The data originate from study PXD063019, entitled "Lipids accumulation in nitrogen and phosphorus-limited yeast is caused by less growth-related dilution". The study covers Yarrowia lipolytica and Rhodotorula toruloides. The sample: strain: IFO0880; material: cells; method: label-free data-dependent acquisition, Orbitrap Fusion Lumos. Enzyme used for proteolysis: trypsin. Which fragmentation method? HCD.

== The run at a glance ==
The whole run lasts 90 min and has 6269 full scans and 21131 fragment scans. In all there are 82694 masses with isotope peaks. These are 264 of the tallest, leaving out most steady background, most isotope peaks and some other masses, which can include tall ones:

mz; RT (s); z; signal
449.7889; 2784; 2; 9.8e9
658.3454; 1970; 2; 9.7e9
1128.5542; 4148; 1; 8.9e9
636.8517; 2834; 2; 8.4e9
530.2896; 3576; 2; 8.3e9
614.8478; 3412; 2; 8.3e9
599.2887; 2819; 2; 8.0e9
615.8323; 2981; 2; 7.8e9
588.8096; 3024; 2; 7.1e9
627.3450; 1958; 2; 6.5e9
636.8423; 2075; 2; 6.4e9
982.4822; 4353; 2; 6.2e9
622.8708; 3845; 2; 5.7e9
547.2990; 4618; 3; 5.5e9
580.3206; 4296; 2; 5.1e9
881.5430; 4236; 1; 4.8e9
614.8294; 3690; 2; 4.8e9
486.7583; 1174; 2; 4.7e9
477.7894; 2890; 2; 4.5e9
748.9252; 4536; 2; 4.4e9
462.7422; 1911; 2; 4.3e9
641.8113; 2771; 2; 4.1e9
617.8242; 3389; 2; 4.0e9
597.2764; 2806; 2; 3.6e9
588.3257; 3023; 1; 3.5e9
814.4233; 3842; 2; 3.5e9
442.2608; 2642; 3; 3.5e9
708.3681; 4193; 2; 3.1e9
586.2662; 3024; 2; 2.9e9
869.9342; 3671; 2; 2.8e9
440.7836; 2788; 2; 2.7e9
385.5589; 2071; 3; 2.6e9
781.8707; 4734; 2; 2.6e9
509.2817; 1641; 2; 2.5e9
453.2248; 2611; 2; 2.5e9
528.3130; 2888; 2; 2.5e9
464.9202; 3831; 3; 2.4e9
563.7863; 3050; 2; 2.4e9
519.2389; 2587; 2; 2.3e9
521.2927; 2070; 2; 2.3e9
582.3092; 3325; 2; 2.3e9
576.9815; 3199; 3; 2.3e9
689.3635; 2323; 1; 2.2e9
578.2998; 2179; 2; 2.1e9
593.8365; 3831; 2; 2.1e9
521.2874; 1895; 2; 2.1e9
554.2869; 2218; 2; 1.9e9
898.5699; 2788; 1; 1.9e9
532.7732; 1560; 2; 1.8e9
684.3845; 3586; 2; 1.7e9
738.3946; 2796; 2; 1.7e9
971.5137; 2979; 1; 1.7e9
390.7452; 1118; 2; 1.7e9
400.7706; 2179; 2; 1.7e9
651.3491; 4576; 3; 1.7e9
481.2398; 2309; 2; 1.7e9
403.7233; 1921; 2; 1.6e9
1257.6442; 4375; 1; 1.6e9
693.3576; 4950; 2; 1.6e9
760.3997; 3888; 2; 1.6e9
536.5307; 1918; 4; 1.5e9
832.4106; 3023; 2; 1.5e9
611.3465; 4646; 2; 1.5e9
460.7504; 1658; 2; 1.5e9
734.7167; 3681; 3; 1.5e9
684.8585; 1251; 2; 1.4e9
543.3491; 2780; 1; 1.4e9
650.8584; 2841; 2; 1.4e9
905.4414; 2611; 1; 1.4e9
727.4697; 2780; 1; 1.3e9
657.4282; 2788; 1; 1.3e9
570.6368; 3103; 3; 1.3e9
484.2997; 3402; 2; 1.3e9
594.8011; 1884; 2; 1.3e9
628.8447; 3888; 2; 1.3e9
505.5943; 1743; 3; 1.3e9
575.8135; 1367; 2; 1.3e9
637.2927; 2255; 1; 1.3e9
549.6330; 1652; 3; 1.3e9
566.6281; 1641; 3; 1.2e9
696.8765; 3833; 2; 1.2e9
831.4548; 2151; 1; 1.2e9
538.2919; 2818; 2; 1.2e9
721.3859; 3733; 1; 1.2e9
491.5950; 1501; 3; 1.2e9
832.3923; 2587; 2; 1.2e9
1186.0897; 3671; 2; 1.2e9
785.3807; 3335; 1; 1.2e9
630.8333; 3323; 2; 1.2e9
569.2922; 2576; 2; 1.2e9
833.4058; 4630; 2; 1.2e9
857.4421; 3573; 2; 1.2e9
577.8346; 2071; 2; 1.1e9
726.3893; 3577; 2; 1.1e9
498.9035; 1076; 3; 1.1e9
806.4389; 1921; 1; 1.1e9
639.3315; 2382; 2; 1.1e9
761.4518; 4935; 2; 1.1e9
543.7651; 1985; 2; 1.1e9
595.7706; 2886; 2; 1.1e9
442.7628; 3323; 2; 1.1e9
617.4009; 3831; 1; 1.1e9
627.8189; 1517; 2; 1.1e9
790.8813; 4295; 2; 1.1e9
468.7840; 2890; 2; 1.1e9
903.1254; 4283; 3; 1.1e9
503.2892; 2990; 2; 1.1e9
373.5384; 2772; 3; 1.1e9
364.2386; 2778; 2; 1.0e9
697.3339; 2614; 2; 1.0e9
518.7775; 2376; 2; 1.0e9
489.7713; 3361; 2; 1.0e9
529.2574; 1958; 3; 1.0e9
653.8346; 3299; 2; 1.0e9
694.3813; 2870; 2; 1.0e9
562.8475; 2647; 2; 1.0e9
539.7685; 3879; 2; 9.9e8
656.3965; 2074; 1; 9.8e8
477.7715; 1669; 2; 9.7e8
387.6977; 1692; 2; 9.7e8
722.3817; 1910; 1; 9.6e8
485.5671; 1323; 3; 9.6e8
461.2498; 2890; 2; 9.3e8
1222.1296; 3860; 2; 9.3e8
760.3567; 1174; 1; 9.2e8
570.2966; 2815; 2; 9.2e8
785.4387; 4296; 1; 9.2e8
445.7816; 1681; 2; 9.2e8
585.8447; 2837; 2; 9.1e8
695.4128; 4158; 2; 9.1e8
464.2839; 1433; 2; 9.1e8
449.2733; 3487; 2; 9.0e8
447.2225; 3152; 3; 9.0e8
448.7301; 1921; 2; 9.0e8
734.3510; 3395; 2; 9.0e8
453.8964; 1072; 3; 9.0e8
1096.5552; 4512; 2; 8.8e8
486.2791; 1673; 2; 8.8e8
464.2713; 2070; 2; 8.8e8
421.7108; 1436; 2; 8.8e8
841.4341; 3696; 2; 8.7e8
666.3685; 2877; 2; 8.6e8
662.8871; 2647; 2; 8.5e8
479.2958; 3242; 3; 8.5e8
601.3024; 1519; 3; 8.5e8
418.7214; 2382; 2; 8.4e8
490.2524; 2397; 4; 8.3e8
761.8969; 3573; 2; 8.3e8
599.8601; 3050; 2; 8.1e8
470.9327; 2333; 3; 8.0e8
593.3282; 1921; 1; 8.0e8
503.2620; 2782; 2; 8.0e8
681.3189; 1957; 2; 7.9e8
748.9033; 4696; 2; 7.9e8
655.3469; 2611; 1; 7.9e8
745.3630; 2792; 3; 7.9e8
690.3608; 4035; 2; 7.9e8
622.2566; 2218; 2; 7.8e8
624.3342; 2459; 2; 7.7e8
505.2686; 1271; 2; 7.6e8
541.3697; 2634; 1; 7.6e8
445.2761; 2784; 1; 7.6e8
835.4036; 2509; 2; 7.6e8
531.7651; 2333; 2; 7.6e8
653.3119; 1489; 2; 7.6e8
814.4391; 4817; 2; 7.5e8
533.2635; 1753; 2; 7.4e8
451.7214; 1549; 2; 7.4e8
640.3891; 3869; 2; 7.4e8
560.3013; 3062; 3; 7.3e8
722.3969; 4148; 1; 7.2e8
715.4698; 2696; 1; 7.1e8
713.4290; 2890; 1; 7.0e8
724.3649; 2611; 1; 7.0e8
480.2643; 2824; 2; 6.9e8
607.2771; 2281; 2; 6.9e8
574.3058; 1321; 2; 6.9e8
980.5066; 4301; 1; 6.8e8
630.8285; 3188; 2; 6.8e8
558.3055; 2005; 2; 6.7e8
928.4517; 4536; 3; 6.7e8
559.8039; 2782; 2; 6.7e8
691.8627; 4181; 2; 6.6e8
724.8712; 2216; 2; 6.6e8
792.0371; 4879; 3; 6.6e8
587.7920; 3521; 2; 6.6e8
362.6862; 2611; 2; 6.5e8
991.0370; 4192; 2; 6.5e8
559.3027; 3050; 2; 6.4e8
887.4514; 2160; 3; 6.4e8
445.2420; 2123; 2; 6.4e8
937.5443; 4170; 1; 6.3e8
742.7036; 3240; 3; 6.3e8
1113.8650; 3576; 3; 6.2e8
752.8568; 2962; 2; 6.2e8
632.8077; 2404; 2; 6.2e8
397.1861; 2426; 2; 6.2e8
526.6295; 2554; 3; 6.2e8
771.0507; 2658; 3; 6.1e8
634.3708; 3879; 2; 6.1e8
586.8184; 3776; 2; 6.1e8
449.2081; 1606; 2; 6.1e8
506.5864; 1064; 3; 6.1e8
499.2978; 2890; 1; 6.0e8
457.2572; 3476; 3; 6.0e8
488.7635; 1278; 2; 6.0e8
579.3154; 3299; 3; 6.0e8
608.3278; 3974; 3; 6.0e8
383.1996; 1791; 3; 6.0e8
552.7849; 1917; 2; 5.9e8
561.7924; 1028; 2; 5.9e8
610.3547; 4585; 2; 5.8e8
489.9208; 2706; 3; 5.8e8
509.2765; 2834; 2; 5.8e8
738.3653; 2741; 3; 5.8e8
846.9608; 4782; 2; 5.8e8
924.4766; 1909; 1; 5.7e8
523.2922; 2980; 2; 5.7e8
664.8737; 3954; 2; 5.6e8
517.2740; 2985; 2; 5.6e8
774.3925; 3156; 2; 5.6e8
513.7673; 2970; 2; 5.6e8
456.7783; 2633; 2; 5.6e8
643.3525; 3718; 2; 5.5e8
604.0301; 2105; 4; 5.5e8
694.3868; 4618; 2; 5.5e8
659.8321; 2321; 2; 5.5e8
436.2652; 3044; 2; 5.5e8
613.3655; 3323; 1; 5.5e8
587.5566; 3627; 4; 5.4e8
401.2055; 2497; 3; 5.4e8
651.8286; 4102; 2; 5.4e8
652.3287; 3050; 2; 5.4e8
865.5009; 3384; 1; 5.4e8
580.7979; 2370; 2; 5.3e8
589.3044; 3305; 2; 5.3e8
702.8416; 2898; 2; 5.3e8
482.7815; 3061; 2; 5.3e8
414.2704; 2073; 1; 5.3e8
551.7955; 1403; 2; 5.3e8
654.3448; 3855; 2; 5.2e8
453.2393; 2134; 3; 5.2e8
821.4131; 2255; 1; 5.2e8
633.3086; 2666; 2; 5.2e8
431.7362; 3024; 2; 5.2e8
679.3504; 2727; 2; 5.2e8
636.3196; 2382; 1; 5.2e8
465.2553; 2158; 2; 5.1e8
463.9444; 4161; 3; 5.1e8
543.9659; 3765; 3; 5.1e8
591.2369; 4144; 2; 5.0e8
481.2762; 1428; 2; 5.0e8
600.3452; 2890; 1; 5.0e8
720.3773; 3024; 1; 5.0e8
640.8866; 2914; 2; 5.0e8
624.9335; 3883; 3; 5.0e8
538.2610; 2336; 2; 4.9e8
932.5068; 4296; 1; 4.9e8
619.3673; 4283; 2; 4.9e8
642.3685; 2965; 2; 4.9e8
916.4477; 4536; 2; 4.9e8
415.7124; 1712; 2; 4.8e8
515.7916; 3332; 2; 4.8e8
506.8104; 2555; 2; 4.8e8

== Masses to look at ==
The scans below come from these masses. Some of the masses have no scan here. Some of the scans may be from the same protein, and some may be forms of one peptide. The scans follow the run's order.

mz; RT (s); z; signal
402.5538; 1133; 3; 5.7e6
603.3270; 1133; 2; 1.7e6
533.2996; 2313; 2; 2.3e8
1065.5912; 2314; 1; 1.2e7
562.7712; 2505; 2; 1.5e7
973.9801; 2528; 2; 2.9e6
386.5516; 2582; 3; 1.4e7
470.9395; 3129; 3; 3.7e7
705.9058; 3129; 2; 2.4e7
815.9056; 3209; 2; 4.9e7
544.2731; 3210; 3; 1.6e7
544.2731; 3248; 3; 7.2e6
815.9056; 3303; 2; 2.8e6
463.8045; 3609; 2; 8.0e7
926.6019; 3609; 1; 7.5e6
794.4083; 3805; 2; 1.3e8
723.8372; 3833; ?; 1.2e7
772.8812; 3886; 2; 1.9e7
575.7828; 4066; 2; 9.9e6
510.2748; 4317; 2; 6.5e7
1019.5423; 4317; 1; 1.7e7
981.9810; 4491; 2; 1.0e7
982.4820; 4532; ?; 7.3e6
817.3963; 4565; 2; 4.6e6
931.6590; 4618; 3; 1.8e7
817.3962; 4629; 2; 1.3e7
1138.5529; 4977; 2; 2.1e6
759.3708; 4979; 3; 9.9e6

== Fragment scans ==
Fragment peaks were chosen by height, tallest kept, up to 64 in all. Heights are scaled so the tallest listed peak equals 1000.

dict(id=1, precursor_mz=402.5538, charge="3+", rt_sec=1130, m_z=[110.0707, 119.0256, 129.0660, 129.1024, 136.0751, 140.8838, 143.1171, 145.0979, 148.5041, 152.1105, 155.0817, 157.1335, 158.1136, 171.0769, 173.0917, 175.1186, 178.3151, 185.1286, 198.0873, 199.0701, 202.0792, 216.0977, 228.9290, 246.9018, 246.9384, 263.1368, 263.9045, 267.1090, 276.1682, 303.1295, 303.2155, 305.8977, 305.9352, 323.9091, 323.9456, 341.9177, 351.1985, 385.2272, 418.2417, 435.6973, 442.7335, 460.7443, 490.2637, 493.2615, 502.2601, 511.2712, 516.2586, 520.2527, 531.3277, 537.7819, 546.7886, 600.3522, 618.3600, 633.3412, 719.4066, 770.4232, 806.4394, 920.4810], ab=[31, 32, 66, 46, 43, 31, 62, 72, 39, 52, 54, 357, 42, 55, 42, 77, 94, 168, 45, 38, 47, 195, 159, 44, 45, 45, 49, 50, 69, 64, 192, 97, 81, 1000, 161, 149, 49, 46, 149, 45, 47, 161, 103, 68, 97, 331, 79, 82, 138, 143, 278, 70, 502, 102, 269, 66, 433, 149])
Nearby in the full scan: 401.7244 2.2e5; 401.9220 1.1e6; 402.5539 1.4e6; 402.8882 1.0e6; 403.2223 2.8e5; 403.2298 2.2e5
Assignment: LATNSTSLDRK
Confidence: high, 99%
From: Translation repressor (FGENESH: predicted gene_1.62, A0A0K3CAM2)
Ions assigned:
- y(5), 618.3600
- y(7), 806.4394
- a(2), 157.1335
- y(9)(2+), 511.2712
- y(10)(2+), 546.7886
- y(6), 719.4066
- TN internal, 216.0977
- y(2), 303.2155
- b(2), 185.1286
- y(8)(2+), 460.7443
- y(8), 920.4810
- y(3), 418.2417
- y(10)-18(2+), 537.7819
- y(4), 531.3277
- y(9)-18(2+), 502.2601
- AT-28 internal, 145.0979
- y(5)-18, 600.3522
- TNS internal, 303.1295
- AT-18 internal, 155.0817
- y(2)(2+), 152.1105
- y(6)-18(2+), 351.1985
- y(1)-18, 129.1024
- TN-18 internal, 198.0873
- AT internal, 173.0917

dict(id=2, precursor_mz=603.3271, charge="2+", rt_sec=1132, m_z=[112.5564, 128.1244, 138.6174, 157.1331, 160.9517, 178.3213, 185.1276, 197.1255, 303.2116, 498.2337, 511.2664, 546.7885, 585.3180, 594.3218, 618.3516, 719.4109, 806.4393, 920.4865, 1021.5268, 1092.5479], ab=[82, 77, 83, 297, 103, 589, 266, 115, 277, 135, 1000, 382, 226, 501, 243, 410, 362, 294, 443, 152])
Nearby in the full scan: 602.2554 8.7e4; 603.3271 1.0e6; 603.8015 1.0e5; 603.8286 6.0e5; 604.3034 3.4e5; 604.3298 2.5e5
The same neutral mass as scan 1, in a different charge state and at about the same time. Shared peaks include scan 1's b(2), y(2), y(5), y(6), y(7), y(8), y(9)(2+) and y(10)(2+).
Assignment: LATNSTSLDRK
Confidence: high, 99%
From: Translation repressor (FGENESH: predicted gene_1.62, A0A0K3CAM2)
Ions assigned:
- y(9)(2+), 511.2664
- p-18(2+), 594.3218
- y(9), 1021.5268
- y(6), 719.4109
- y(10)(2+), 546.7885
- y(7), 806.4393
- a(2), 157.1331
- y(8), 920.4865
- y(2), 303.2116
- b(2), 185.1276
- y(5), 618.3516
- y(10), 1092.5479

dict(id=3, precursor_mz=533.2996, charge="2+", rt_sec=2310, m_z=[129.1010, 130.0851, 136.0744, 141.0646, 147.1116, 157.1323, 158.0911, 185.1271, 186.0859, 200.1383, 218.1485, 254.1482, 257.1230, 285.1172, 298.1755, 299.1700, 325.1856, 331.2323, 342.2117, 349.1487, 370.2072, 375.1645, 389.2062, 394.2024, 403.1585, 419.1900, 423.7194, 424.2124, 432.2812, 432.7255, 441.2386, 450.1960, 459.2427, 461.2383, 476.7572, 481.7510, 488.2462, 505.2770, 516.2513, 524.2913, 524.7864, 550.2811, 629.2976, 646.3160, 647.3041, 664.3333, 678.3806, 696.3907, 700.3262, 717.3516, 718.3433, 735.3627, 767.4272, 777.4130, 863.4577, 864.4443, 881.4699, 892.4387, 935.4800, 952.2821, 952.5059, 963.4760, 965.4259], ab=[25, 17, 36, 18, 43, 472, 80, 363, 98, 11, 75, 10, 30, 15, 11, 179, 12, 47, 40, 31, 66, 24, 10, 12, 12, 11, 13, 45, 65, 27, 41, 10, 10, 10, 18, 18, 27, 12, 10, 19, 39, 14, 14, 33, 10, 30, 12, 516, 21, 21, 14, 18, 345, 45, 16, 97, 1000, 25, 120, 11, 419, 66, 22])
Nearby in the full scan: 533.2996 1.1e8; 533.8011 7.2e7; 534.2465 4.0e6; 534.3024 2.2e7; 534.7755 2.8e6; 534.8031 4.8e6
Assignment: LANAYTTLAK
Confidence: high, 99%
From: Phosphoacetylglucosamine mutase (AAT19DRAFT_12965, A0A2T0AD76)
Ions assigned:
- y(8), 881.4699
- y(6), 696.3907
- a(2), 157.1323
- y(9), 952.5059
- b(2), 185.1271
- y(7), 767.4272
- b(3), 299.1700
- y(9)-17, 935.4800
- AN internal, 186.0859
- y(8)-17, 864.4443
- AN-28 internal, 158.0911
- y(2), 218.1485
- b(4), 370.2072
- y(4), 432.2812
- y(3), 331.2323
- y(1), 147.1116
- y(8)(2+), 441.2386
- a(4), 342.2117
- p-17(2+), 524.7864
- imm Y, 136.0744
- NAY internal, 349.1487
- ANA internal, 257.1230
- y(8)-17(2+), 432.7255
- y(1)-18, 129.1010
- b(7)-18, 717.3516
- p-18(2+), 524.2913
- b(7), 735.3627
- y(9)(2+), 476.7572
- y(1)-17, 130.0851
- y(8)-18, 863.4577
- b(7)-17, 718.3433
- y(6)-18, 678.3806
- y(2)-18, 200.1383
- NAYT internal, 450.1960

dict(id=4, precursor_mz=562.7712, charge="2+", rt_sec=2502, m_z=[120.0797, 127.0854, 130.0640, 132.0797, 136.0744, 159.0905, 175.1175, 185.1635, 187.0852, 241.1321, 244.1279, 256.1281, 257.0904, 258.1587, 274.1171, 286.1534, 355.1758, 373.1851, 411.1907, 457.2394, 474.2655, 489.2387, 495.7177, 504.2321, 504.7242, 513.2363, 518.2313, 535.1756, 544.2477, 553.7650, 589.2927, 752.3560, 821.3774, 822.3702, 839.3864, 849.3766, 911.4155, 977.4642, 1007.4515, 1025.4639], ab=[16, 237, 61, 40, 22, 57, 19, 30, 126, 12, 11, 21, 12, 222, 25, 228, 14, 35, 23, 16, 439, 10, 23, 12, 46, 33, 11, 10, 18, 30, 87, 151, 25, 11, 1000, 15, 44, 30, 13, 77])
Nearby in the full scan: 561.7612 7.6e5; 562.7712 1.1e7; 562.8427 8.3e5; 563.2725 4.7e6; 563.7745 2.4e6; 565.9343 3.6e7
Assignment: VWSYDPTTR
Confidence: high, 99%
From: 2-(3-amino-3-carboxypropyl)histidine synthase subunit 2 (FGENESH: predicted gene_3.567, A0A0K3CCG8)
Ions assigned:
- y(7), 839.3864
- y(4), 474.2655
- b(2), 286.1534
- a(2), 258.1587
- y(6), 752.3560
- y(5), 589.2927
- y(8), 1025.4639
- imm W, 159.0905
- y(8)-17(2+), 504.7242
- b(3), 373.1851
- y(8)(2+), 513.2363
- p-18(2+), 553.7650
- y(7)-18, 821.3774
- WS internal, 274.1171
- y(7)-18(2+), 411.1907
- imm Y, 136.0744
- y(1), 175.1175
- y(4)-17, 457.2394
- b(7), 849.3766
- b(3)-18, 355.1758
- y(8)-18, 1007.4515
- y(8)-18(2+), 504.2321

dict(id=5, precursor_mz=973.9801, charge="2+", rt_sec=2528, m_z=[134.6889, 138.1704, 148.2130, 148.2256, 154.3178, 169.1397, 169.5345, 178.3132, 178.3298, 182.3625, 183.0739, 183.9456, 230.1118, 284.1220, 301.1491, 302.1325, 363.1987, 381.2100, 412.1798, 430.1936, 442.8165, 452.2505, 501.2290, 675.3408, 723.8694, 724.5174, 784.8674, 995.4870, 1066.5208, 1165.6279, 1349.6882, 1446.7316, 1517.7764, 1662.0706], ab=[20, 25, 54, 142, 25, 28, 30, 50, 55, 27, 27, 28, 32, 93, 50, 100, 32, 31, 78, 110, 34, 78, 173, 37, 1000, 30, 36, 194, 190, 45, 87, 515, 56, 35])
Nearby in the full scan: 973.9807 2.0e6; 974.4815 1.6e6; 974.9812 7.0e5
Assignment: [Acetyl]-SATQAPPSVAPSGEEAIHR
Confidence: fairly high, 90%
From: 2-(3-amino-3-carboxypropyl)histidine synthase subunit 2 (FGENESH: predicted gene_3.567, A0A0K3CCG8)
Ions assigned:
- y(14)(2+), 723.8694
- y(14), 1446.7316
- y(9), 995.4870
- y(10), 1066.5208
- b(5), 501.2290
- b(4), 430.1936
- b(3), 302.1325
- b(3)-18, 284.1220
- y(13), 1349.6882
- b(4)-18, 412.1798
- PPSVA internal, 452.2505
- y(15), 1517.7764
- ATQ internal, 301.1491
- y(13)(2+), 675.3408
- TQ internal, 230.1118
- PPSV internal, 381.2100
- b(2)-18, 183.0739

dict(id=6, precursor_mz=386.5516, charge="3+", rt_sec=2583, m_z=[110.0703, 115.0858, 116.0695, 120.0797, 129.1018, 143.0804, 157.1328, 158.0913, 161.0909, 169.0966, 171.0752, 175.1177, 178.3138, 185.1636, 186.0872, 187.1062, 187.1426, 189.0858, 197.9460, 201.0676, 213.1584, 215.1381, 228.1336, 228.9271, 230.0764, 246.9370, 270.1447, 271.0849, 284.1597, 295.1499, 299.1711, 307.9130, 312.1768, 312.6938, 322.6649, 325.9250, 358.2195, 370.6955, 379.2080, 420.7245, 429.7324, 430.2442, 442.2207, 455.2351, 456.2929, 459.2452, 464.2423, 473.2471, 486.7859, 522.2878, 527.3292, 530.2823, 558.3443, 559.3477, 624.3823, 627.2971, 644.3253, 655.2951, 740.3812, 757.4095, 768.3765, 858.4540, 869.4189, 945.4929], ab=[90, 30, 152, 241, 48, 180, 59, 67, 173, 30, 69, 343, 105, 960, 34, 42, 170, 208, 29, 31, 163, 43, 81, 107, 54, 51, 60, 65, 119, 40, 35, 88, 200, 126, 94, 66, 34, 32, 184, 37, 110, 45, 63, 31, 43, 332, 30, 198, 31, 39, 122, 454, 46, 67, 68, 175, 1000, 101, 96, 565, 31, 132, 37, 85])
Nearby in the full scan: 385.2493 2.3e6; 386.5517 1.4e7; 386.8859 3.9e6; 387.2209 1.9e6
Assignment: LVSTLNAFHR
Confidence: high, 99%
From: Mesa protein (FGENESH: predicted gene_2.238, A0A0K3C8L6)
Ions assigned:
- y(5), 644.3253
- a(2), 185.1636
- y(6), 757.4095
- y(4), 530.2823
- y(1), 175.1177
- y(3), 459.2452
- imm F, 120.0797
- ST internal, 189.0858
- y(2), 312.1768
- y(8)(2+), 473.2471
- y(6)(2+), 379.2080
- y(5)-17, 627.2971
- ST-28 internal, 161.0909
- TL-28 internal, 187.1426
- b(2), 213.1584
- y(7), 858.4540
- y(7)(2+), 429.7324
- y(6)-17, 740.3812
- y(5)(2+), 322.6649
- imm H, 110.0703
- y(8), 945.4929
- LN internal, 228.1336
- ST-18 internal, 171.0752
- y(1)-17, 158.0913
- y(3)-17, 442.2207
- TL internal, 215.1381
- VS internal, 187.1062
- y(2)-17, 295.1499
- y(7)-18(2+), 420.7245
- LNA internal, 299.1711
- NA internal, 186.0872
- y(6)-17(2+), 370.6955
- VS-18 internal, 169.0966
- y(8)-18(2+), 464.2423

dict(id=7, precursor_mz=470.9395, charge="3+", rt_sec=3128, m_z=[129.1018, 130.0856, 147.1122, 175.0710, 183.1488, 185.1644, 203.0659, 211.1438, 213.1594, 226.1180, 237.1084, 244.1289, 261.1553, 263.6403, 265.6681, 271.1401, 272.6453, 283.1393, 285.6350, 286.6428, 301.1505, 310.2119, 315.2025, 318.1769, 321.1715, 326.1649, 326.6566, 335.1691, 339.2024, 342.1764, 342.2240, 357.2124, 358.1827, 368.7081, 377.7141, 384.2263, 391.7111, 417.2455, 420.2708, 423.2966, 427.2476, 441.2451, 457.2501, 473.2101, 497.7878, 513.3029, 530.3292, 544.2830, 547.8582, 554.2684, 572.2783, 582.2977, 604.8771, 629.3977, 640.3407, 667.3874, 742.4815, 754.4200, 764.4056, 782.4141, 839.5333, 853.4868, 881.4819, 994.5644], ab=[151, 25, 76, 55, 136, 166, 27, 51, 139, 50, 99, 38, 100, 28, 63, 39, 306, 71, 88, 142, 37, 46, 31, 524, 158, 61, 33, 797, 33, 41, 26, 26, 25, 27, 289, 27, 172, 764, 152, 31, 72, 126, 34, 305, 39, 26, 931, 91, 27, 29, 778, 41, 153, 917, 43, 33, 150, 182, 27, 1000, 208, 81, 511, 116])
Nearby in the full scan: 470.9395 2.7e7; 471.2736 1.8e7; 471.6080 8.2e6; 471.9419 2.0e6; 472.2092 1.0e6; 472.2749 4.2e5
Assignment: DSNRVPIVLVGNK
Confidence: high, 99%
From: small monomeric GTPase (AAT19DRAFT_11704, A0A061AMD2)
Ions assigned:
- b(7), 782.4141
- y(5), 530.3292
- y(6), 629.3977
- b(6)(2+), 335.1691
- b(5), 572.2783
- y(4), 417.2455
- y(3), 318.1769
- b(8), 881.4819
- b(4), 473.2101
- y(8), 839.5333
- a(7), 754.4200
- b(7)(2+), 391.7111
- IV-28 internal, 185.1644
- y(11)(2+), 604.8771
- y(8)(2+), 420.2708
- y(1)-18, 129.1018
- y(7), 742.4815
- b(5)(2+), 286.6428
- IV internal, 213.1594
- PI-28 internal, 183.1488
- b(8)(2+), 441.2451
- b(9), 994.5644
- y(2), 261.1553
- b(4)(2+), 237.1084
- a(5), 544.2830
- a(8), 853.4868
- y(1), 147.1122
- y(5)(2+), 265.6681
- b(6)-18(2+), 326.1649
- a(2), 175.0710
- PI internal, 211.1438
- VPI internal, 310.2119
- b(9)(2+), 497.7878
- VGN internal, 271.1401
- y(2)-17, 244.1289
- y(3)-17, 301.1505
- SNRV internal, 457.2501
- b(6)-17(2+), 326.6566
- y(6)(2+), 315.2025
- PIVL internal, 423.2966
- b(5)-18, 554.2684
- b(2), 203.0659
- b(7)-18, 764.4056
- LVGN internal, 384.2263
- y(10)(2+), 547.8582
- y(5)-17, 513.3029
- y(1)-17, 130.0856
- SNR internal, 358.1827

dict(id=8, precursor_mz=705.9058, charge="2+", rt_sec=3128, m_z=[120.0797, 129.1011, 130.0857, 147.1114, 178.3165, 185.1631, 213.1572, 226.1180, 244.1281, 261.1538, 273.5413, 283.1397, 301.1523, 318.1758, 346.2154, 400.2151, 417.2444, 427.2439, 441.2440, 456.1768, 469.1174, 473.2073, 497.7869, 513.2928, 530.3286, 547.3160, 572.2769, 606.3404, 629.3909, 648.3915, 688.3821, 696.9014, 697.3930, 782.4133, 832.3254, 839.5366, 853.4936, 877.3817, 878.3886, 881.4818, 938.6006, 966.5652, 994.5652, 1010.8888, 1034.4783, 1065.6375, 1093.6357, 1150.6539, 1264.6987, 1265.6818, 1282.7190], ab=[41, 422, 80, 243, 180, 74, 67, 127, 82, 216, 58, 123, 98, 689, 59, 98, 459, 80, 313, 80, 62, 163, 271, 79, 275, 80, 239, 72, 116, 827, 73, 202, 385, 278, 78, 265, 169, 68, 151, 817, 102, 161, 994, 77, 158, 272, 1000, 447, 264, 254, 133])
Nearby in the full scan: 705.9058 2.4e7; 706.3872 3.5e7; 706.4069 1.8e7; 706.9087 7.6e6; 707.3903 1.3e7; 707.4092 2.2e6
Same neutral mass as scan 7, at another charge and at about the same time. The peaks in common include that scan's b(9)(2+), y(1), y(2), y(3), y(4), y(5), y(6) and y(8).
Assignment: DSNRVPIVLVGNK
Confidence: high, 99%
From: small monomeric GTPase (AAT19DRAFT_11704, A0A061AMD2)
Ions assigned:
- b(10), 1093.6357
- b(9), 994.5652
- y(12)(2+), 648.3915
- b(8), 881.4818
- y(3), 318.1758
- y(4), 417.2444
- b(11), 1150.6539
- y(1)-18, 129.1011
- p-17(2+), 697.3930
- b(8)(2+), 441.2440
- b(7), 782.4133
- y(5), 530.3286
- a(10), 1065.6375
- b(9)(2+), 497.7869
- y(8), 839.5366
- b(12), 1264.6987
- y(1), 147.1114
- b(5), 572.2769
- y(2), 261.1538
- p-18(2+), 696.9014
- b(4), 473.2073
- a(9), 966.5652
- y(6), 629.3909
- y(9), 938.6006
- y(3)-17, 301.1523
- y(4)-17, 400.2151
- y(2)-17, 244.1281
- b(10)(2+), 547.3160
- y(1)-17, 130.0857
- IV-28 internal, 185.1631
- IV internal, 213.1572

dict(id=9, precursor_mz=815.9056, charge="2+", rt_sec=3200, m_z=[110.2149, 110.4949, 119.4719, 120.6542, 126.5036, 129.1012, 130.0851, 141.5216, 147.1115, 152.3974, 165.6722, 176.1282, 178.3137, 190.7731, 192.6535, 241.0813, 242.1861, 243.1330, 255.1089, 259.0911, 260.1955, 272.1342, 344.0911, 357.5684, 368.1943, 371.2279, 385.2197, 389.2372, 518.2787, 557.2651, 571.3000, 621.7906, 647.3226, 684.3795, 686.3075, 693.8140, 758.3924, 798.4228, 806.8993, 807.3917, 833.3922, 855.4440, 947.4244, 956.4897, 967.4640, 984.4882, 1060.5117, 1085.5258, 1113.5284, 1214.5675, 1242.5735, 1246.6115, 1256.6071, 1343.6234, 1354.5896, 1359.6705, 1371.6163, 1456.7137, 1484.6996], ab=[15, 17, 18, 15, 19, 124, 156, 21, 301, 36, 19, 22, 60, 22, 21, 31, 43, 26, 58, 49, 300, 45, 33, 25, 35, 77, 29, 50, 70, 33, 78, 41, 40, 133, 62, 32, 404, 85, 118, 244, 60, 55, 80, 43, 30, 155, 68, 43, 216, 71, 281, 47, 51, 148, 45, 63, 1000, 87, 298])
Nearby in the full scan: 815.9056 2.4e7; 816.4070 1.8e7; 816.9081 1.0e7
Assignment: DRLWLNGEEEEIK
Confidence: high, 99%
From: Diphosphomevalonate decarboxylase (FGENESH: predicted gene_2.5, A0A0K3C915)
Ions assigned:
- b(11), 1371.6163
- y(12)(2+), 758.3924
- y(1), 147.1115
- y(2), 260.1955
- b(12), 1484.6996
- b(10), 1242.5735
- p-17(2+), 807.3917
- b(9), 1113.5284
- y(1)-17, 130.0851
- b(8), 984.4882
- a(11), 1343.6234
- b(5), 684.3795
- y(1)-18, 129.1012
- p-18(2+), 806.8993
- b(6), 798.4228
- y(8), 947.4244
- b(4), 571.3000
- y(3)-18, 371.2279
- a(10), 1214.5675
- y(4), 518.2787
- y(9), 1060.5117
- y(11), 1359.6705
- b(11)(2+), 686.3075
- y(7), 833.3922
- b(2)-17, 255.1089
- b(7), 855.4440
- y(3), 389.2372
- EE internal, 259.0911
- b(2), 272.1342
- b(11)-17, 1354.5896
- y(2)-18, 242.1861
- a(8), 956.4897
- b(10)(2+), 621.7906
- y(5), 647.3226
- b(3)-17, 368.1943
- b(9)(2+), 557.2651
- EE-18 internal, 241.0813
- b(8)-17, 967.4640
- b(3), 385.2197
- EI internal, 243.1330

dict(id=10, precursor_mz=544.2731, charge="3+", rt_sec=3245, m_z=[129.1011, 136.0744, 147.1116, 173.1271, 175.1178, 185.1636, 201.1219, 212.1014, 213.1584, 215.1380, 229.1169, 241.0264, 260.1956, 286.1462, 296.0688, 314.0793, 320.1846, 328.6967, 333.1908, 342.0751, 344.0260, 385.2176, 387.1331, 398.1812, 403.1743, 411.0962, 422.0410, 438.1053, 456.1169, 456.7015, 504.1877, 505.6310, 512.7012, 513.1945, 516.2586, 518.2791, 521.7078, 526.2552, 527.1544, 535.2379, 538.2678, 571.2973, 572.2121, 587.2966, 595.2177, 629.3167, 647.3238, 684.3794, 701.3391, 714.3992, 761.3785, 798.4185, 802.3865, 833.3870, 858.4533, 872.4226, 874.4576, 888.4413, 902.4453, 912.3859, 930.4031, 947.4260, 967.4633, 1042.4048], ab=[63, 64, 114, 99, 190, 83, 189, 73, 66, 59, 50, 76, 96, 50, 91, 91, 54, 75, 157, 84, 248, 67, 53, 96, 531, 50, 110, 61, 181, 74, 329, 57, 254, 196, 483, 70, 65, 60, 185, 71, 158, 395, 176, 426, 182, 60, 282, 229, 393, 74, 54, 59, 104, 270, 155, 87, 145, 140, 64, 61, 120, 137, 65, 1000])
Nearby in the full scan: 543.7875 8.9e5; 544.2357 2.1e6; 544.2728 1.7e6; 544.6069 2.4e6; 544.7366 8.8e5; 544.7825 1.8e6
The same neutral mass as scan 9, at another charge. The peaks in common include that scan's b(5), b(6), y(1), y(2), y(4), y(5), y(7) and y(8).
Assignment: DRLWLNGEEEEIK
Confidence: high, 99%
From: Diphosphomevalonate decarboxylase (FGENESH: predicted gene_2.5, A0A0K3C915)
Ions assigned:
- b(4), 571.2973
- y(5), 647.3238
- y(7), 833.3870
- b(5), 684.3794
- p-18(3+), 538.2678
- y(8), 947.4260
- y(8)-17, 930.4031
- y(1), 147.1116
- y(2), 260.1956
- y(4), 518.2791
- b(3), 385.2176
- b(8)-17, 967.4633
- y(1)-18, 129.1011
- y(5)-18, 629.3167
- b(6), 798.4185

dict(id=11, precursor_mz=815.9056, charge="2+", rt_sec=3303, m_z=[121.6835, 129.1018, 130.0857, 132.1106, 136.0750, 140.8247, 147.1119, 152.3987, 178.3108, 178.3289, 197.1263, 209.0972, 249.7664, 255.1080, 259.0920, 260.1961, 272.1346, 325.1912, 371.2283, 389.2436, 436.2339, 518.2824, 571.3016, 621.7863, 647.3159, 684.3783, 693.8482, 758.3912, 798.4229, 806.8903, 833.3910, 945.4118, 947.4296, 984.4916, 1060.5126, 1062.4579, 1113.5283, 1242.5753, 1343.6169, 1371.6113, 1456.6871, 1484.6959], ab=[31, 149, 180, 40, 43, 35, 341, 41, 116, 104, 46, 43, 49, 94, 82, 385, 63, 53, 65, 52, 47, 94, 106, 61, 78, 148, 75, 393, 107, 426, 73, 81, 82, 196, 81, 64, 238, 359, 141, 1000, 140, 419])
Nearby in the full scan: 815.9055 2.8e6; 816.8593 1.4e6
Same precursor as scan 9, but 2 min later. Recurring here: scan 9's y(2), y(3), y(4), y(5), y(7), y(8), y(9) and y(12)(2+).
Assignment: DRLWLNGEEEEIK
Confidence: high, 99%
From: Diphosphomevalonate decarboxylase (FGENESH: predicted gene_2.5, A0A0K3C915)
Ions assigned:
- b(11), 1371.6113
- p-18(2+), 806.8903
- b(12), 1484.6959
- y(12)(2+), 758.3912
- y(2), 260.1961
- b(10), 1242.5753
- y(1), 147.1119
- b(9), 1113.5283
- b(8), 984.4916
- y(1)-17, 130.0857
- y(1)-18, 129.1018
- b(5), 684.3783
- a(11), 1343.6169
- b(6), 798.4229
- b(4), 571.3016
- y(4), 518.2824
- b(2)-17, 255.1080
- y(8), 947.4296
- EE internal, 259.0920
- y(9), 1060.5126
- y(5), 647.3159
- y(7), 833.3910
- y(3)-18, 371.2283
- b(2), 272.1346
- b(10)(2+), 621.7863
- y(3), 389.2436

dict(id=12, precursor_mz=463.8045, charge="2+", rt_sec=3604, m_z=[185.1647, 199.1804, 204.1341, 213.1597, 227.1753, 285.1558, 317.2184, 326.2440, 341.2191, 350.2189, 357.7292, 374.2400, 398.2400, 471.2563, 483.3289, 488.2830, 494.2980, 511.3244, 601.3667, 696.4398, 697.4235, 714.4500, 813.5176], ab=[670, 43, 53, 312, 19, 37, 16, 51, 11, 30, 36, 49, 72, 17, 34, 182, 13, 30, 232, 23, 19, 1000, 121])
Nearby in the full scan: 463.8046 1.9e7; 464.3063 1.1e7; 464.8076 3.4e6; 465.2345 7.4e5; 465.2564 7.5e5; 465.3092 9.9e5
Assignment: LVLINGIGK
Confidence: high, 99%
From: Copper radical oxidase (FGENESH: predicted gene_8.361, A0A0K3CJF1)
Ions assigned:
- y(7), 714.4500
- a(2), 185.1647
- b(2), 213.1597
- y(6), 601.3667
- y(5), 488.2830
- y(8), 813.5176
- LING internal, 398.2400
- y(2), 204.1341
- b(3), 326.2440
- y(4), 374.2400
- LI-28 internal, 199.1804
- ING internal, 285.1558
- y(7)(2+), 357.7292
- y(7)-17, 697.4235
- LI internal, 227.1753
- y(5)-17, 471.2563
- y(3), 317.2184
- LIN internal, 341.2191

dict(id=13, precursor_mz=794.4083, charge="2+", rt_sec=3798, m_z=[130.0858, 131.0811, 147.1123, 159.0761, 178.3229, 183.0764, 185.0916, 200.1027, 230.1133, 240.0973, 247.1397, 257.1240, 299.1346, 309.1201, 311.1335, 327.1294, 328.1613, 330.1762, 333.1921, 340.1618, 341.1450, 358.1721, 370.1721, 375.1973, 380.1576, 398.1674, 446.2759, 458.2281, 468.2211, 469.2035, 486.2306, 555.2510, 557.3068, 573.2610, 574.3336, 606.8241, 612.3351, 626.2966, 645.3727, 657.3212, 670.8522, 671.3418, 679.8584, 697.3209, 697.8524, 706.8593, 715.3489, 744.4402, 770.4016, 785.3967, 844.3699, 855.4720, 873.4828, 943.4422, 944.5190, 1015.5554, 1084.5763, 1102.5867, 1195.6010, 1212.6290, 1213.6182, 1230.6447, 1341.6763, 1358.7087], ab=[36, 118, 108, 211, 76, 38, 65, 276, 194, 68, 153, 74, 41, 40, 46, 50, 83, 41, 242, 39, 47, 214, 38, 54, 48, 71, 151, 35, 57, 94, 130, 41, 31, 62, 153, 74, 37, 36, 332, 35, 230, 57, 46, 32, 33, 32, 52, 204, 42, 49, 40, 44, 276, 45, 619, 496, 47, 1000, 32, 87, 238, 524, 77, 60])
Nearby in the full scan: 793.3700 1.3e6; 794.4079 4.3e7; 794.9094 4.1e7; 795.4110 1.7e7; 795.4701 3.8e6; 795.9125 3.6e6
Assignment: ASAQEWDGVALKQGK
Confidence: low, 60%
Could also be: something unlisted, low, 40%
From: Protein kinase domain-containing protein (Rt10032_c12g4725, A0A511KJZ9), if the peptide is right
Ions assigned:
- y(11), 1230.6447
- y(11)-17, 1213.6182
- y(12)-18(2+), 670.8522
- b(4), 358.1721
- b(2), 159.0761
- b(3), 230.1133
- a(2), 131.0811
- y(1), 147.1123
- b(5)-18, 469.2035
- y(11)-18, 1212.6290
- y(12)-17, 1341.6763
- y(11)-18(2+), 606.8241
- y(12), 1358.7087
- y(12)-17(2+), 671.3418
- p-18(2+), 785.3967
- y(10)-17, 1084.5763
- b(4)-17, 341.1450
- y(12)(2+), 679.8584
- a(4), 330.1762
- b(4)-18, 340.1618
- y(1)-17, 130.0858
- y(13)-17(2+), 706.8593

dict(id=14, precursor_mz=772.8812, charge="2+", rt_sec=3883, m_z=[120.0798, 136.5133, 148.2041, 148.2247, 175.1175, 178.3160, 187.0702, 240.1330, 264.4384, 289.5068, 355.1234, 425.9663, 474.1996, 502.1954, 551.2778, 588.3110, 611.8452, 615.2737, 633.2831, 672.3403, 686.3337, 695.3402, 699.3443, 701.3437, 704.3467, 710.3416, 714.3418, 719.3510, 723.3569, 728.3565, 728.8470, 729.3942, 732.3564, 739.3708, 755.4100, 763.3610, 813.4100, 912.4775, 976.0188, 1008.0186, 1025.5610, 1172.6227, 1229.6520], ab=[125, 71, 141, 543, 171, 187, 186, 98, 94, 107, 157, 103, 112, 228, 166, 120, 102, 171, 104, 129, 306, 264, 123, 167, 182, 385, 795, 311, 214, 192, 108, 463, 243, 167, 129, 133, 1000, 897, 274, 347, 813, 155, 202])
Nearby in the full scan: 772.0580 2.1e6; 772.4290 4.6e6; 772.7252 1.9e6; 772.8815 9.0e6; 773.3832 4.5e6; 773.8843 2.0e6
Assignment: EGEGFLVVYSTTSR
Confidence: high, 99%
From: small monomeric GTPase (AAT19DRAFT_11704, A0A061AMD2)
Ions assigned:
- y(7), 813.4100
- y(8), 912.4775
- y(9), 1025.5610
- y(6), 714.3418
- b(7), 732.3564
- b(5)-18, 502.1954
- y(11), 1229.6520
- b(2), 187.0702
- b(6)-18, 615.2737
- y(1), 175.1175
- y(5), 551.2778
- b(4)-18, 355.1234
- y(10), 1172.6227
- imm F, 120.0798
- b(6), 633.2831

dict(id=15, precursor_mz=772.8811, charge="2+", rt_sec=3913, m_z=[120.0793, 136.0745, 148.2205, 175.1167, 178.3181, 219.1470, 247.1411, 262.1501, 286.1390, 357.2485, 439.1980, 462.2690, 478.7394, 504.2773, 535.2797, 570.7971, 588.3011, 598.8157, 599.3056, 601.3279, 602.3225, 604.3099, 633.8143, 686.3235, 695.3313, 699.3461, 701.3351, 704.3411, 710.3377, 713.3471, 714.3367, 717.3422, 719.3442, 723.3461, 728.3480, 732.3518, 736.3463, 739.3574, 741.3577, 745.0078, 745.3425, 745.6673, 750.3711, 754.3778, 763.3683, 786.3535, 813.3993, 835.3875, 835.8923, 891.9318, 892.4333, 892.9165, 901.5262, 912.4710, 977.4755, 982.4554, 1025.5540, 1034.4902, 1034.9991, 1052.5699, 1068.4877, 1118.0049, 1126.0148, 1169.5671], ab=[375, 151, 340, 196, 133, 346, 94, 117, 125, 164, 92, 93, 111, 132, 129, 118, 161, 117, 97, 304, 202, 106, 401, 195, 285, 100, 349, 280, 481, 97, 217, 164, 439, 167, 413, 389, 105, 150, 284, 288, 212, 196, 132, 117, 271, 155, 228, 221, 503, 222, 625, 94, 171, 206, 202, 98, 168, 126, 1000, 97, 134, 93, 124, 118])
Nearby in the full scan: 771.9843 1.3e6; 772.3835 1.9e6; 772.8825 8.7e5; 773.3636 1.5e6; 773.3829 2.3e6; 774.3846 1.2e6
The same precursor as scan 14. Shared peaks include that scan's b(7), y(1), y(6), y(7), y(8) and y(9).
Assignment: EGEGFLVVYSTTSR
Confidence: fairly high, 90%
From: small monomeric GTPase (AAT19DRAFT_11704, A0A061AMD2)
Ions assigned:
- b(7), 732.3518
- imm F, 120.0793
- y(7), 813.3993
- y(6), 714.3367
- y(8), 912.4710
- y(1), 175.1167
- y(9), 1025.5540
- imm Y, 136.0745
- y(9)-18(2+), 504.2773
- y(2), 262.1501
- y(13)-18(2+), 699.3461

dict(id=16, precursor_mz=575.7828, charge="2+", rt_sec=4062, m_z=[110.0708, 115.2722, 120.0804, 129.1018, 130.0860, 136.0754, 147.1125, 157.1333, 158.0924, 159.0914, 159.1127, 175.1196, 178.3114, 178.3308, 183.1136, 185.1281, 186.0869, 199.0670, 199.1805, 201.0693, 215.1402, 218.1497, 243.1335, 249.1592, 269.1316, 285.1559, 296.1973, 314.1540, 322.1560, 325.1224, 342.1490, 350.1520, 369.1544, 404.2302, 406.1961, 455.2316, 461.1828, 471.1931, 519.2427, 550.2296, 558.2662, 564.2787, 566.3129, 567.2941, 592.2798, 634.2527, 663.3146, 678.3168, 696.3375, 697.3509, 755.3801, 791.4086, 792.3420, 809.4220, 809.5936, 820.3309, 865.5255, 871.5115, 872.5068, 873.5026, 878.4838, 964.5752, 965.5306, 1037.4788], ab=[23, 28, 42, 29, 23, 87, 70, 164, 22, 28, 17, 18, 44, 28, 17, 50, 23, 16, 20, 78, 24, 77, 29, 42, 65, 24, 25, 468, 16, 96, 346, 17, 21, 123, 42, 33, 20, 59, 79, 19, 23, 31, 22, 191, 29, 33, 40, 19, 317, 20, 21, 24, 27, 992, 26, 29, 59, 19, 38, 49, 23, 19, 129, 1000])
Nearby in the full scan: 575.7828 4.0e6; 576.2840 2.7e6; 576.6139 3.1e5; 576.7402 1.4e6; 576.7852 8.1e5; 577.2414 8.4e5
Assignment: IC[Nethylmaleimide]LEYWAK
Confidence: high, 99%
From: BY PROTMAP: gi|472583837|gb|EMS21461.1| exportin-1 [Rhodosporidium toruloides NP11] gi|647402254|emb|CDR48536.1| RHTO0S18e02212g1_1 [Rhodosporidium toruloides] (FGENESH: predicted gene_4.45, A0A0K3CC03)
Ions assigned:
- y(7), 1037.4788
- y(6), 809.4220
- a(2), 314.1540
- b(2), 342.1490
- y(5), 696.3375
- y(4), 567.2941
- y(3), 404.2302
- imm Y, 136.0754
- y(7)(2+), 519.2427
- y(2), 218.1497
- y(1), 147.1125
- C[Nethylmaleimide]LE internal, 471.1931
- LEY internal, 406.1961
- b(3), 455.2316
- C[Nethylmaleimide]LEY internal, 634.2527
- y(1)-18, 129.1018
- LEYW internal, 592.2798
- LE internal, 243.1335
- imm W, 159.0914
- y(6)-18, 791.4086
- LE-28 internal, 215.1402
- y(1)-17, 130.0860
- EYWA internal, 550.2296
- YW internal, 350.1520
- YW-28 internal, 322.1560

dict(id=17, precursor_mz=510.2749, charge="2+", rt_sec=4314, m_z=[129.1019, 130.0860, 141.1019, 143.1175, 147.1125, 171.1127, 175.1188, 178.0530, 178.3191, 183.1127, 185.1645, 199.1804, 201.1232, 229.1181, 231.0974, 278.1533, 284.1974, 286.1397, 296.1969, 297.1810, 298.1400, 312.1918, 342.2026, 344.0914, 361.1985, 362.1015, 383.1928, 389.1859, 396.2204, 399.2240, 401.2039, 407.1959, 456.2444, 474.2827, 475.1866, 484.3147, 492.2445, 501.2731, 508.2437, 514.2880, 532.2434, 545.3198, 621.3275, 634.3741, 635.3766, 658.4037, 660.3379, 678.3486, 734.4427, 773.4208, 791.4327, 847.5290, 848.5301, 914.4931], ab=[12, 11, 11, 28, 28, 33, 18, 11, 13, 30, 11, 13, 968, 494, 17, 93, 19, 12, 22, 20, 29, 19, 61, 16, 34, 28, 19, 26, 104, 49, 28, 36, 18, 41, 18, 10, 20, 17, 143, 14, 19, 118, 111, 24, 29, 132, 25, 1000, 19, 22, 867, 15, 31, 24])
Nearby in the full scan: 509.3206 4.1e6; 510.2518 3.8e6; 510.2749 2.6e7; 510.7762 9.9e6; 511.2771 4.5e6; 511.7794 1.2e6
Assignment: DLLGLTEMK
Confidence: high, 99%
From: BY PROTMAP: gi|472583837|gb|EMS21461.1| exportin-1 [Rhodosporidium toruloides NP11] gi|647402254|emb|CDR48536.1| RHTO0S18e02212g1_1 [Rhodosporidium toruloides] (FGENESH: predicted gene_4.45, A0A0K3CC03)
Ions assigned:
- y(6), 678.3486
- a(2), 201.1232
- y(7), 791.4327
- b(2), 229.1181
- y(4), 508.2437
- y(5), 621.3275
- y(7)(2+), 396.2204
- y(2), 278.1533
- b(3), 342.2026
- b(4), 399.2240
- y(3), 407.1959
- LG internal, 171.1127
- LG-28 internal, 143.1175
- GLTE internal, 401.2039
- y(1), 147.1125
- y(3)-18, 389.1859
- y(6)-18, 660.3379
- y(7)-18, 773.4208
- LLG internal, 284.1974
- p-18(2+), 501.2731
- TE internal, 231.0974
- y(1)-18, 129.1019
- y(1)-17, 130.0860

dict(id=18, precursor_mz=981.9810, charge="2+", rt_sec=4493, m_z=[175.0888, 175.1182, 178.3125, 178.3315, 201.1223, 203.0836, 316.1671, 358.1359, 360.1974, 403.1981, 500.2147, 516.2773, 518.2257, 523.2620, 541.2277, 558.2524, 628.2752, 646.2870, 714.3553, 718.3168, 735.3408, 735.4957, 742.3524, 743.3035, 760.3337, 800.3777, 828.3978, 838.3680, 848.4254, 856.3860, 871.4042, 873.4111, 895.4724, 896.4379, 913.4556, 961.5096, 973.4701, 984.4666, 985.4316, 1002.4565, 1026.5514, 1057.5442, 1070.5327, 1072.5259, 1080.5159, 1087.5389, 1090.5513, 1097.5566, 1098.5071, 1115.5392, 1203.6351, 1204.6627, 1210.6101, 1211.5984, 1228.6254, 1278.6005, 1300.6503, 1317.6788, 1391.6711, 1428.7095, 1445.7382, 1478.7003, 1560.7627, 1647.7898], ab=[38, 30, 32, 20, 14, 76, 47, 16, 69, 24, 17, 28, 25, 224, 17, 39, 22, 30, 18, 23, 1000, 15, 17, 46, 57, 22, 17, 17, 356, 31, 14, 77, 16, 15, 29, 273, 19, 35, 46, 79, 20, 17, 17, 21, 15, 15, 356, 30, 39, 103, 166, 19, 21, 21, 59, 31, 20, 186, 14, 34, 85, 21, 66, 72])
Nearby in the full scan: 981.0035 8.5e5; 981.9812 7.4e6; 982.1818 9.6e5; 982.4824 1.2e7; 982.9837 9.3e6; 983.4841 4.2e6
Assignment: MALSDQNLELLPDYGQR
Confidence: high, 99%
From: Translation repressor (FGENESH: predicted gene_1.62, A0A0K3CAM2)
Ions assigned:
- y(6), 735.3408
- y(9), 1090.5513
- y(7), 848.4254
- y(8), 961.5096
- y(4), 523.2620
- y(11), 1317.6788
- y(10), 1203.6351
- b(10), 1115.5392
- y(12), 1445.7382
- b(9), 1002.4565
- b(8), 873.4111
- b(2), 203.0836
- y(14), 1647.7898
- y(3), 360.1974
- y(13), 1560.7627
- b(11), 1228.6254
- b(7), 760.3337
- b(3), 316.1671
- b(7)-17, 743.3035
- b(9)-17, 985.4316
- b(10)-17, 1098.5071
- a(2), 175.0888
- y(12)-17, 1428.7095
- b(8)-17, 856.3860
- b(6), 646.2870
- y(1), 175.1182
- b(5), 518.2257
- b(4), 403.1981
- y(6)-17, 718.3168
- b(6)-18, 628.2752
- b(11)-17, 1211.5984
- b(11)-18, 1210.6101
- y(11)-17, 1300.6503
- p-17(2+), 973.4701
- b(5)-18, 500.2147
- DQN internal, 358.1359
- a(10), 1087.5389
- LS internal, 201.1223
Another precursor seems to contribute: TLDGVSIGNSLFDEPGSQK, charge 2, m/z 982.48; its peaks: y(5) 516.2773, b(11) 1057.5442, y(12) 1278.6005, y(13) 1391.6711, y(14) 1478.7003

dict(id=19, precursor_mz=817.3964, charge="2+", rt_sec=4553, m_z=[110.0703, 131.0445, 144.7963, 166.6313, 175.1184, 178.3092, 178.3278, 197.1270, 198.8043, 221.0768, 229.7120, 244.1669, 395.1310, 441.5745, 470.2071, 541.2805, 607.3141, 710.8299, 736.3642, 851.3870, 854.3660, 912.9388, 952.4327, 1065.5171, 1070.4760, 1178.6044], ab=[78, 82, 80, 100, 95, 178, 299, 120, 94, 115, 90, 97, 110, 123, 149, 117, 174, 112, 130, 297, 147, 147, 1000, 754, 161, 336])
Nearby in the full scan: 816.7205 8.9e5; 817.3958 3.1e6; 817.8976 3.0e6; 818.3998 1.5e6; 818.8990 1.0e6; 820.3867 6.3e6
Assignment: VGAC[Nethylmaleimide]LLTDEGEFVR
Confidence: high, 99%
From: Cytidine deaminase (FGENESH: predicted gene_9.9, A0A0K3CJH5)
Ions assigned:
- y(8), 952.4327
- y(9), 1065.5171
- y(10), 1178.6044
- y(7), 851.3870
- y(5), 607.3141
- GAC[Nethylmaleimide]L internal, 470.2071
- y(6), 736.3642
- y(1), 175.1184

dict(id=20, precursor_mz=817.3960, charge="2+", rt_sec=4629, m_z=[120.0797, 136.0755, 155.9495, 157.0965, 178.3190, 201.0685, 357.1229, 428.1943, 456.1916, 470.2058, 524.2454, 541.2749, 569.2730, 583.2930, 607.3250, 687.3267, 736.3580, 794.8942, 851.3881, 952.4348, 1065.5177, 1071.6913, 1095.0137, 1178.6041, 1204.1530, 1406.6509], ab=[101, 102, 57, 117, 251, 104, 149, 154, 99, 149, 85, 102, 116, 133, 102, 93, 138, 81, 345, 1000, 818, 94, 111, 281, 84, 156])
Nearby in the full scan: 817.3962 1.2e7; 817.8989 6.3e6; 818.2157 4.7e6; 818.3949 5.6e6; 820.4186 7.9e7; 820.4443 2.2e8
The same precursor as scan 19. Shared peaks include that scan's y(5), y(6), y(7), y(8), y(9) and y(10).
Assignment: VGAC[Nethylmaleimide]LLTDEGEFVR
Confidence: high, 99%
From: Cytidine deaminase (FGENESH: predicted gene_9.9, A0A0K3CJH5)
Ions assigned:
- y(8), 952.4348
- y(9), 1065.5177
- y(7), 851.3881
- y(10), 1178.6041
- y(11), 1406.6509
- a(4), 428.1943
- GAC[Nethylmaleimide] internal, 357.1229
- GAC[Nethylmaleimide]L internal, 470.2058
- y(6), 736.3580
- b(2), 157.0965
- b(5), 569.2730
- a(5), 541.2749
- y(5), 607.3250
- imm F, 120.0797
- b(4), 456.1916

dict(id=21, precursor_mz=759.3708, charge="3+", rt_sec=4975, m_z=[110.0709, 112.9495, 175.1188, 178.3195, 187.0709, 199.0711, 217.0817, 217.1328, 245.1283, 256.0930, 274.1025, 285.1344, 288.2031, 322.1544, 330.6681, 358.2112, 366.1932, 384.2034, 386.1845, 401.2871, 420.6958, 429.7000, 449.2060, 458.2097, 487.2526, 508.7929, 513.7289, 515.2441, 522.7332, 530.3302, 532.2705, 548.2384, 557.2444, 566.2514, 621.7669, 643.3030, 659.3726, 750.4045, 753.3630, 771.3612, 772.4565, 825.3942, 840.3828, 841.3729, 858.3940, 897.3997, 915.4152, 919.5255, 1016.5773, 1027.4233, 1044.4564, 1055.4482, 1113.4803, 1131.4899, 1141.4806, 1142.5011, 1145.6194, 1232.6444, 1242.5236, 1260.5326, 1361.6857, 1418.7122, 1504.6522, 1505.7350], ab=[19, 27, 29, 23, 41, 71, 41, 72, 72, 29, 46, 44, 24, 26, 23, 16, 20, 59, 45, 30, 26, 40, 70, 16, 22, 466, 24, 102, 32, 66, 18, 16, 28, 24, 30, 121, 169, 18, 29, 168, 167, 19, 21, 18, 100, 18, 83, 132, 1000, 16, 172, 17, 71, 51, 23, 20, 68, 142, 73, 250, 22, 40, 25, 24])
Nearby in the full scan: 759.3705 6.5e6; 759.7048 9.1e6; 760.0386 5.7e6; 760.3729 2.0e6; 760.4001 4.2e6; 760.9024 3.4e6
Assignment: HFVMQQSGESEPFIEEILR
Confidence: high, 99%
From: BY PROTMAP: gi|472583837|gb|EMS21461.1| exportin-1 [Rhodosporidium toruloides NP11] gi|647402254|emb|CDR48536.1| RHTO0S18e02212g1_1 [Rhodosporidium toruloides] (FGENESH: predicted gene_4.45, A0A0K3CC03)
Ions assigned:
- y(8), 1016.5773
- y(8)(2+), 508.7929
- b(11), 1260.5326
- b(9), 1044.4564
- y(5), 659.3726
- b(6), 771.3612
- y(6), 772.4565
- y(10), 1232.6444
- y(7), 919.5255
- b(5), 643.3030
- b(4), 515.2441
- b(7), 858.3940
- b(8), 915.4152
- b(11)-18, 1242.5236
- PF internal, 245.1283
- PF-28 internal, 217.1328
- ES-18 internal, 199.0711
- b(10)-18, 1113.4803
- b(8)-18(2+), 449.2060
- y(9), 1145.6194
- y(4), 530.3302
- b(3), 384.2034
- b(10), 1131.4899
- SGE internal, 274.1025
- b(6)(2+), 386.1845
- b(2), 285.1344
- GE internal, 187.0709
- ES internal, 217.0817
- y(12), 1418.7122
- b(7)(2+), 429.7000
- b(9)(2+), 522.7332
- y(3), 401.2871
- b(11)-18(2+), 621.7669
- SGE-18 internal, 256.0930
- y(1), 175.1188
- b(10)-18(2+), 557.2444
- b(5)(2+), 322.1544
- b(7)-18(2+), 420.6958
- b(13), 1504.6522
- b(10)(2+), 566.2514
- y(2), 288.2031
- b(9)-18(2+), 513.7289
- a(4), 487.2526
- y(11), 1361.6857
- b(7)-18, 840.3828
- b(3)-18, 366.1932
- imm H, 110.0709
- b(8)-18, 897.3997
- b(7)-17, 841.3729
- b(9)-17, 1027.4233
- b(8)(2+), 458.2097
- PFI internal, 358.2112

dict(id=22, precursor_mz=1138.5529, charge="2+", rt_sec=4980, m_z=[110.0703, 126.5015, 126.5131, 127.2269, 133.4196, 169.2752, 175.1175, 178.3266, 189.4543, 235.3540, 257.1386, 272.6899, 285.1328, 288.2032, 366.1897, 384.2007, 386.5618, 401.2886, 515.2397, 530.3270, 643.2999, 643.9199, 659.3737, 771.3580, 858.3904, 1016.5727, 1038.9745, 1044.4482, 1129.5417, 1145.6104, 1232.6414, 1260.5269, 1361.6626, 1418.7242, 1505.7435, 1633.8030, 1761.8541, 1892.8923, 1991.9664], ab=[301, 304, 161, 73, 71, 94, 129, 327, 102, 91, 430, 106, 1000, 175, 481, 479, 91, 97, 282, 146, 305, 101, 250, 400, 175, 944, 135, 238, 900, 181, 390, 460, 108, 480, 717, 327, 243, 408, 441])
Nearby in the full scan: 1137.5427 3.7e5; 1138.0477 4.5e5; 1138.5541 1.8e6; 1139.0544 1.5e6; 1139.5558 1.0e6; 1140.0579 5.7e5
Same neutral mass as scan 21, in a different charge state and at about the same time. Shared peaks include that scan's y(2), y(3), y(4), y(5), y(8), y(9), y(10) and y(12).
Assignment: HFVMQQSGESEPFIEEILR
Confidence: high, 99%
From: BY PROTMAP: gi|472583837|gb|EMS21461.1| exportin-1 [Rhodosporidium toruloides NP11] gi|647402254|emb|CDR48536.1| RHTO0S18e02212g1_1 [Rhodosporidium toruloides] (FGENESH: predicted gene_4.45, A0A0K3CC03)
Ions assigned:
- b(2), 285.1328
- y(8), 1016.5727
- p-18(2+), 1129.5417
- y(13), 1505.7435
- b(3)-18, 366.1897
- y(12), 1418.7242
- b(3), 384.2007
- b(11), 1260.5269
- y(17), 1991.9664
- a(2), 257.1386
- y(16), 1892.8923
- b(6), 771.3580
- y(10), 1232.6414
- y(14), 1633.8030
- b(5), 643.2999
- imm H, 110.0703
- b(4), 515.2397
- y(5), 659.3737
- y(15), 1761.8541
- b(9), 1044.4482
- y(9), 1145.6104
- b(7), 858.3904
- y(2), 288.2032
- y(4), 530.3270
- y(1), 175.1175
- y(3), 401.2886

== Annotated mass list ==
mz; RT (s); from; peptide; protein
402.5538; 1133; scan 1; LATNSTSLDRK; Translation repressor (A0A0K3CAM2)
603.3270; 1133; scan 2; LATNSTSLDRK; Translation repressor (A0A0K3CAM2)
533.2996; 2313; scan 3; LANAYTTLAK; Phosphoacetylglucosamine mutase (A0A2T0AD76)
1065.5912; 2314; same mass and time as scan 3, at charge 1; LANAYTTLAK; Phosphoacetylglucosamine mutase (A0A2T0AD76)
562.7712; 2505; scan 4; VWSYDPTTR; 2-(3-amino-3-carboxypropyl)histidine synthase subunit 2 (A0A0K3CCG8)
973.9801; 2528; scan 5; [Acetyl]-SATQAPPSVAPSGEEAIHR; 2-(3-amino-3-carboxypropyl)histidine synthase subunit 2 (A0A0K3CCG8)
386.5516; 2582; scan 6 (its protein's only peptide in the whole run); LVSTLNAFHR; Mesa protein (A0A0K3C8L6) (rests on one peptide)
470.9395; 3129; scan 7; DSNRVPIVLVGNK; small monomeric GTPase (A0A061AMD2)
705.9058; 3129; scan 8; DSNRVPIVLVGNK; small monomeric GTPase (A0A061AMD2)
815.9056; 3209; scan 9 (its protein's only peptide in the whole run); DRLWLNGEEEEIK; Diphosphomevalonate decarboxylase (A0A0K3C915) (rests on one peptide)
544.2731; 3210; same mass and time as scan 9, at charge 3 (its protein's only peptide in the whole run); DRLWLNGEEEEIK; Diphosphomevalonate decarboxylase (A0A0K3C915) (rests on one peptide)
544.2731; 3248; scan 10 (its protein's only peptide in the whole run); DRLWLNGEEEEIK; Diphosphomevalonate decarboxylase (A0A0K3C915) (rests on one peptide)
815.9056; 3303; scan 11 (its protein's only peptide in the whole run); DRLWLNGEEEEIK; Diphosphomevalonate decarboxylase (A0A0K3C915) (rests on one peptide)
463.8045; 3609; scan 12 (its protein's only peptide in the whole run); LVLINGIGK; Copper radical oxidase (A0A0K3CJF1) (rests on one peptide)
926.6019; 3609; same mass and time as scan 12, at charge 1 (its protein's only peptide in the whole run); LVLINGIGK; Copper radical oxidase (A0A0K3CJF1) (rests on one peptide)
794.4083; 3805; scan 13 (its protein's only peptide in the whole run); ASAQEWDGVALKQGK (uncertain); Protein kinase domain-containing protein (A0A511KJZ9), if the peptide is right (rests on one peptide)
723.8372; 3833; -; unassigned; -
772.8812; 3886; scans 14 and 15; EGEGFLVVYSTTSR; small monomeric GTPase (A0A061AMD2)
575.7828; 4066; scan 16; IC[Nethylmaleimide]LEYWAK; BY PROTMAP: gi|472583837|gb|EMS21461.1| exportin-1 [Rhodosporidium toruloides NP11] gi|647402254|emb|CDR48536.1| RHTO0S18e02212g1_1 [Rhodosporidium toruloides] (A0A0K3CC03)
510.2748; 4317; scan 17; DLLGLTEMK; BY PROTMAP: gi|472583837|gb|EMS21461.1| exportin-1 [Rhodosporidium toruloides NP11] gi|647402254|emb|CDR48536.1| RHTO0S18e02212g1_1 [Rhodosporidium toruloides] (A0A0K3CC03)
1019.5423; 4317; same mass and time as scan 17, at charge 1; DLLGLTEMK; BY PROTMAP: gi|472583837|gb|EMS21461.1| exportin-1 [Rhodosporidium toruloides NP11] gi|647402254|emb|CDR48536.1| RHTO0S18e02212g1_1 [Rhodosporidium toruloides] (A0A0K3CC03)
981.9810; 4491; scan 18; MALSDQNLELLPDYGQR; Translation repressor (A0A0K3CAM2)
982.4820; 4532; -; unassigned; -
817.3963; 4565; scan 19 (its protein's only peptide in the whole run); VGAC[Nethylmaleimide]LLTDEGEFVR; Cytidine deaminase (A0A0K3CJH5) (rests on one peptide)
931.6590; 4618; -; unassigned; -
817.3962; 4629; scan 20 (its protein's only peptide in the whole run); VGAC[Nethylmaleimide]LLTDEGEFVR; Cytidine deaminase (A0A0K3CJH5) (rests on one peptide)
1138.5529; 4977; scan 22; HFVMQQSGESEPFIEEILR; BY PROTMAP: gi|472583837|gb|EMS21461.1| exportin-1 [Rhodosporidium toruloides NP11] gi|647402254|emb|CDR48536.1| RHTO0S18e02212g1_1 [Rhodosporidium toruloides] (A0A0K3CC03)
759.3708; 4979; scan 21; HFVMQQSGESEPFIEEILR; BY PROTMAP: gi|472583837|gb|EMS21461.1| exportin-1 [Rhodosporidium toruloides NP11] gi|647402254|emb|CDR48536.1| RHTO0S18e02212g1_1 [Rhodosporidium toruloides] (A0A0K3CC03)

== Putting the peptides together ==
- Scans 1, 2 and 18: 2 peptides of Translation repressor (FGENESH: predicted gene_1.62, A0A0K3CAM2). These scans cover residues 102-112 and 1058-1074 of its 1271 residues.
- Scans 4 and 5: 2 peptides of 2-(3-amino-3-carboxypropyl)histidine synthase subunit 2 (FGENESH: predicted gene_3.567, A0A0K3CCG8). These scans cover residues 2-20 and 300-308 of its 564 residues.
- Scans 7, 8, 14 and 15: 2 peptides of small monomeric GTPase (AAT19DRAFT_11704, A0A061AMD2). These scans cover residues 74-87 and 105-117 of its 188 residues.
- Scans 16, 17, 21 and 22: 3 peptides of BY PROTMAP: gi|472583837|gb|EMS21461.1| exportin-1 [Rhodosporidium toruloides NP11] gi|647402254|emb|CDR48536.1| RHTO0S18e02212g1_1 [Rhodosporidium toruloides] (FGENESH: predicted gene_4.45, A0A0K3CC03). These scans cover residues 366-373, 533-541 and 608-626 of its 1085 residues.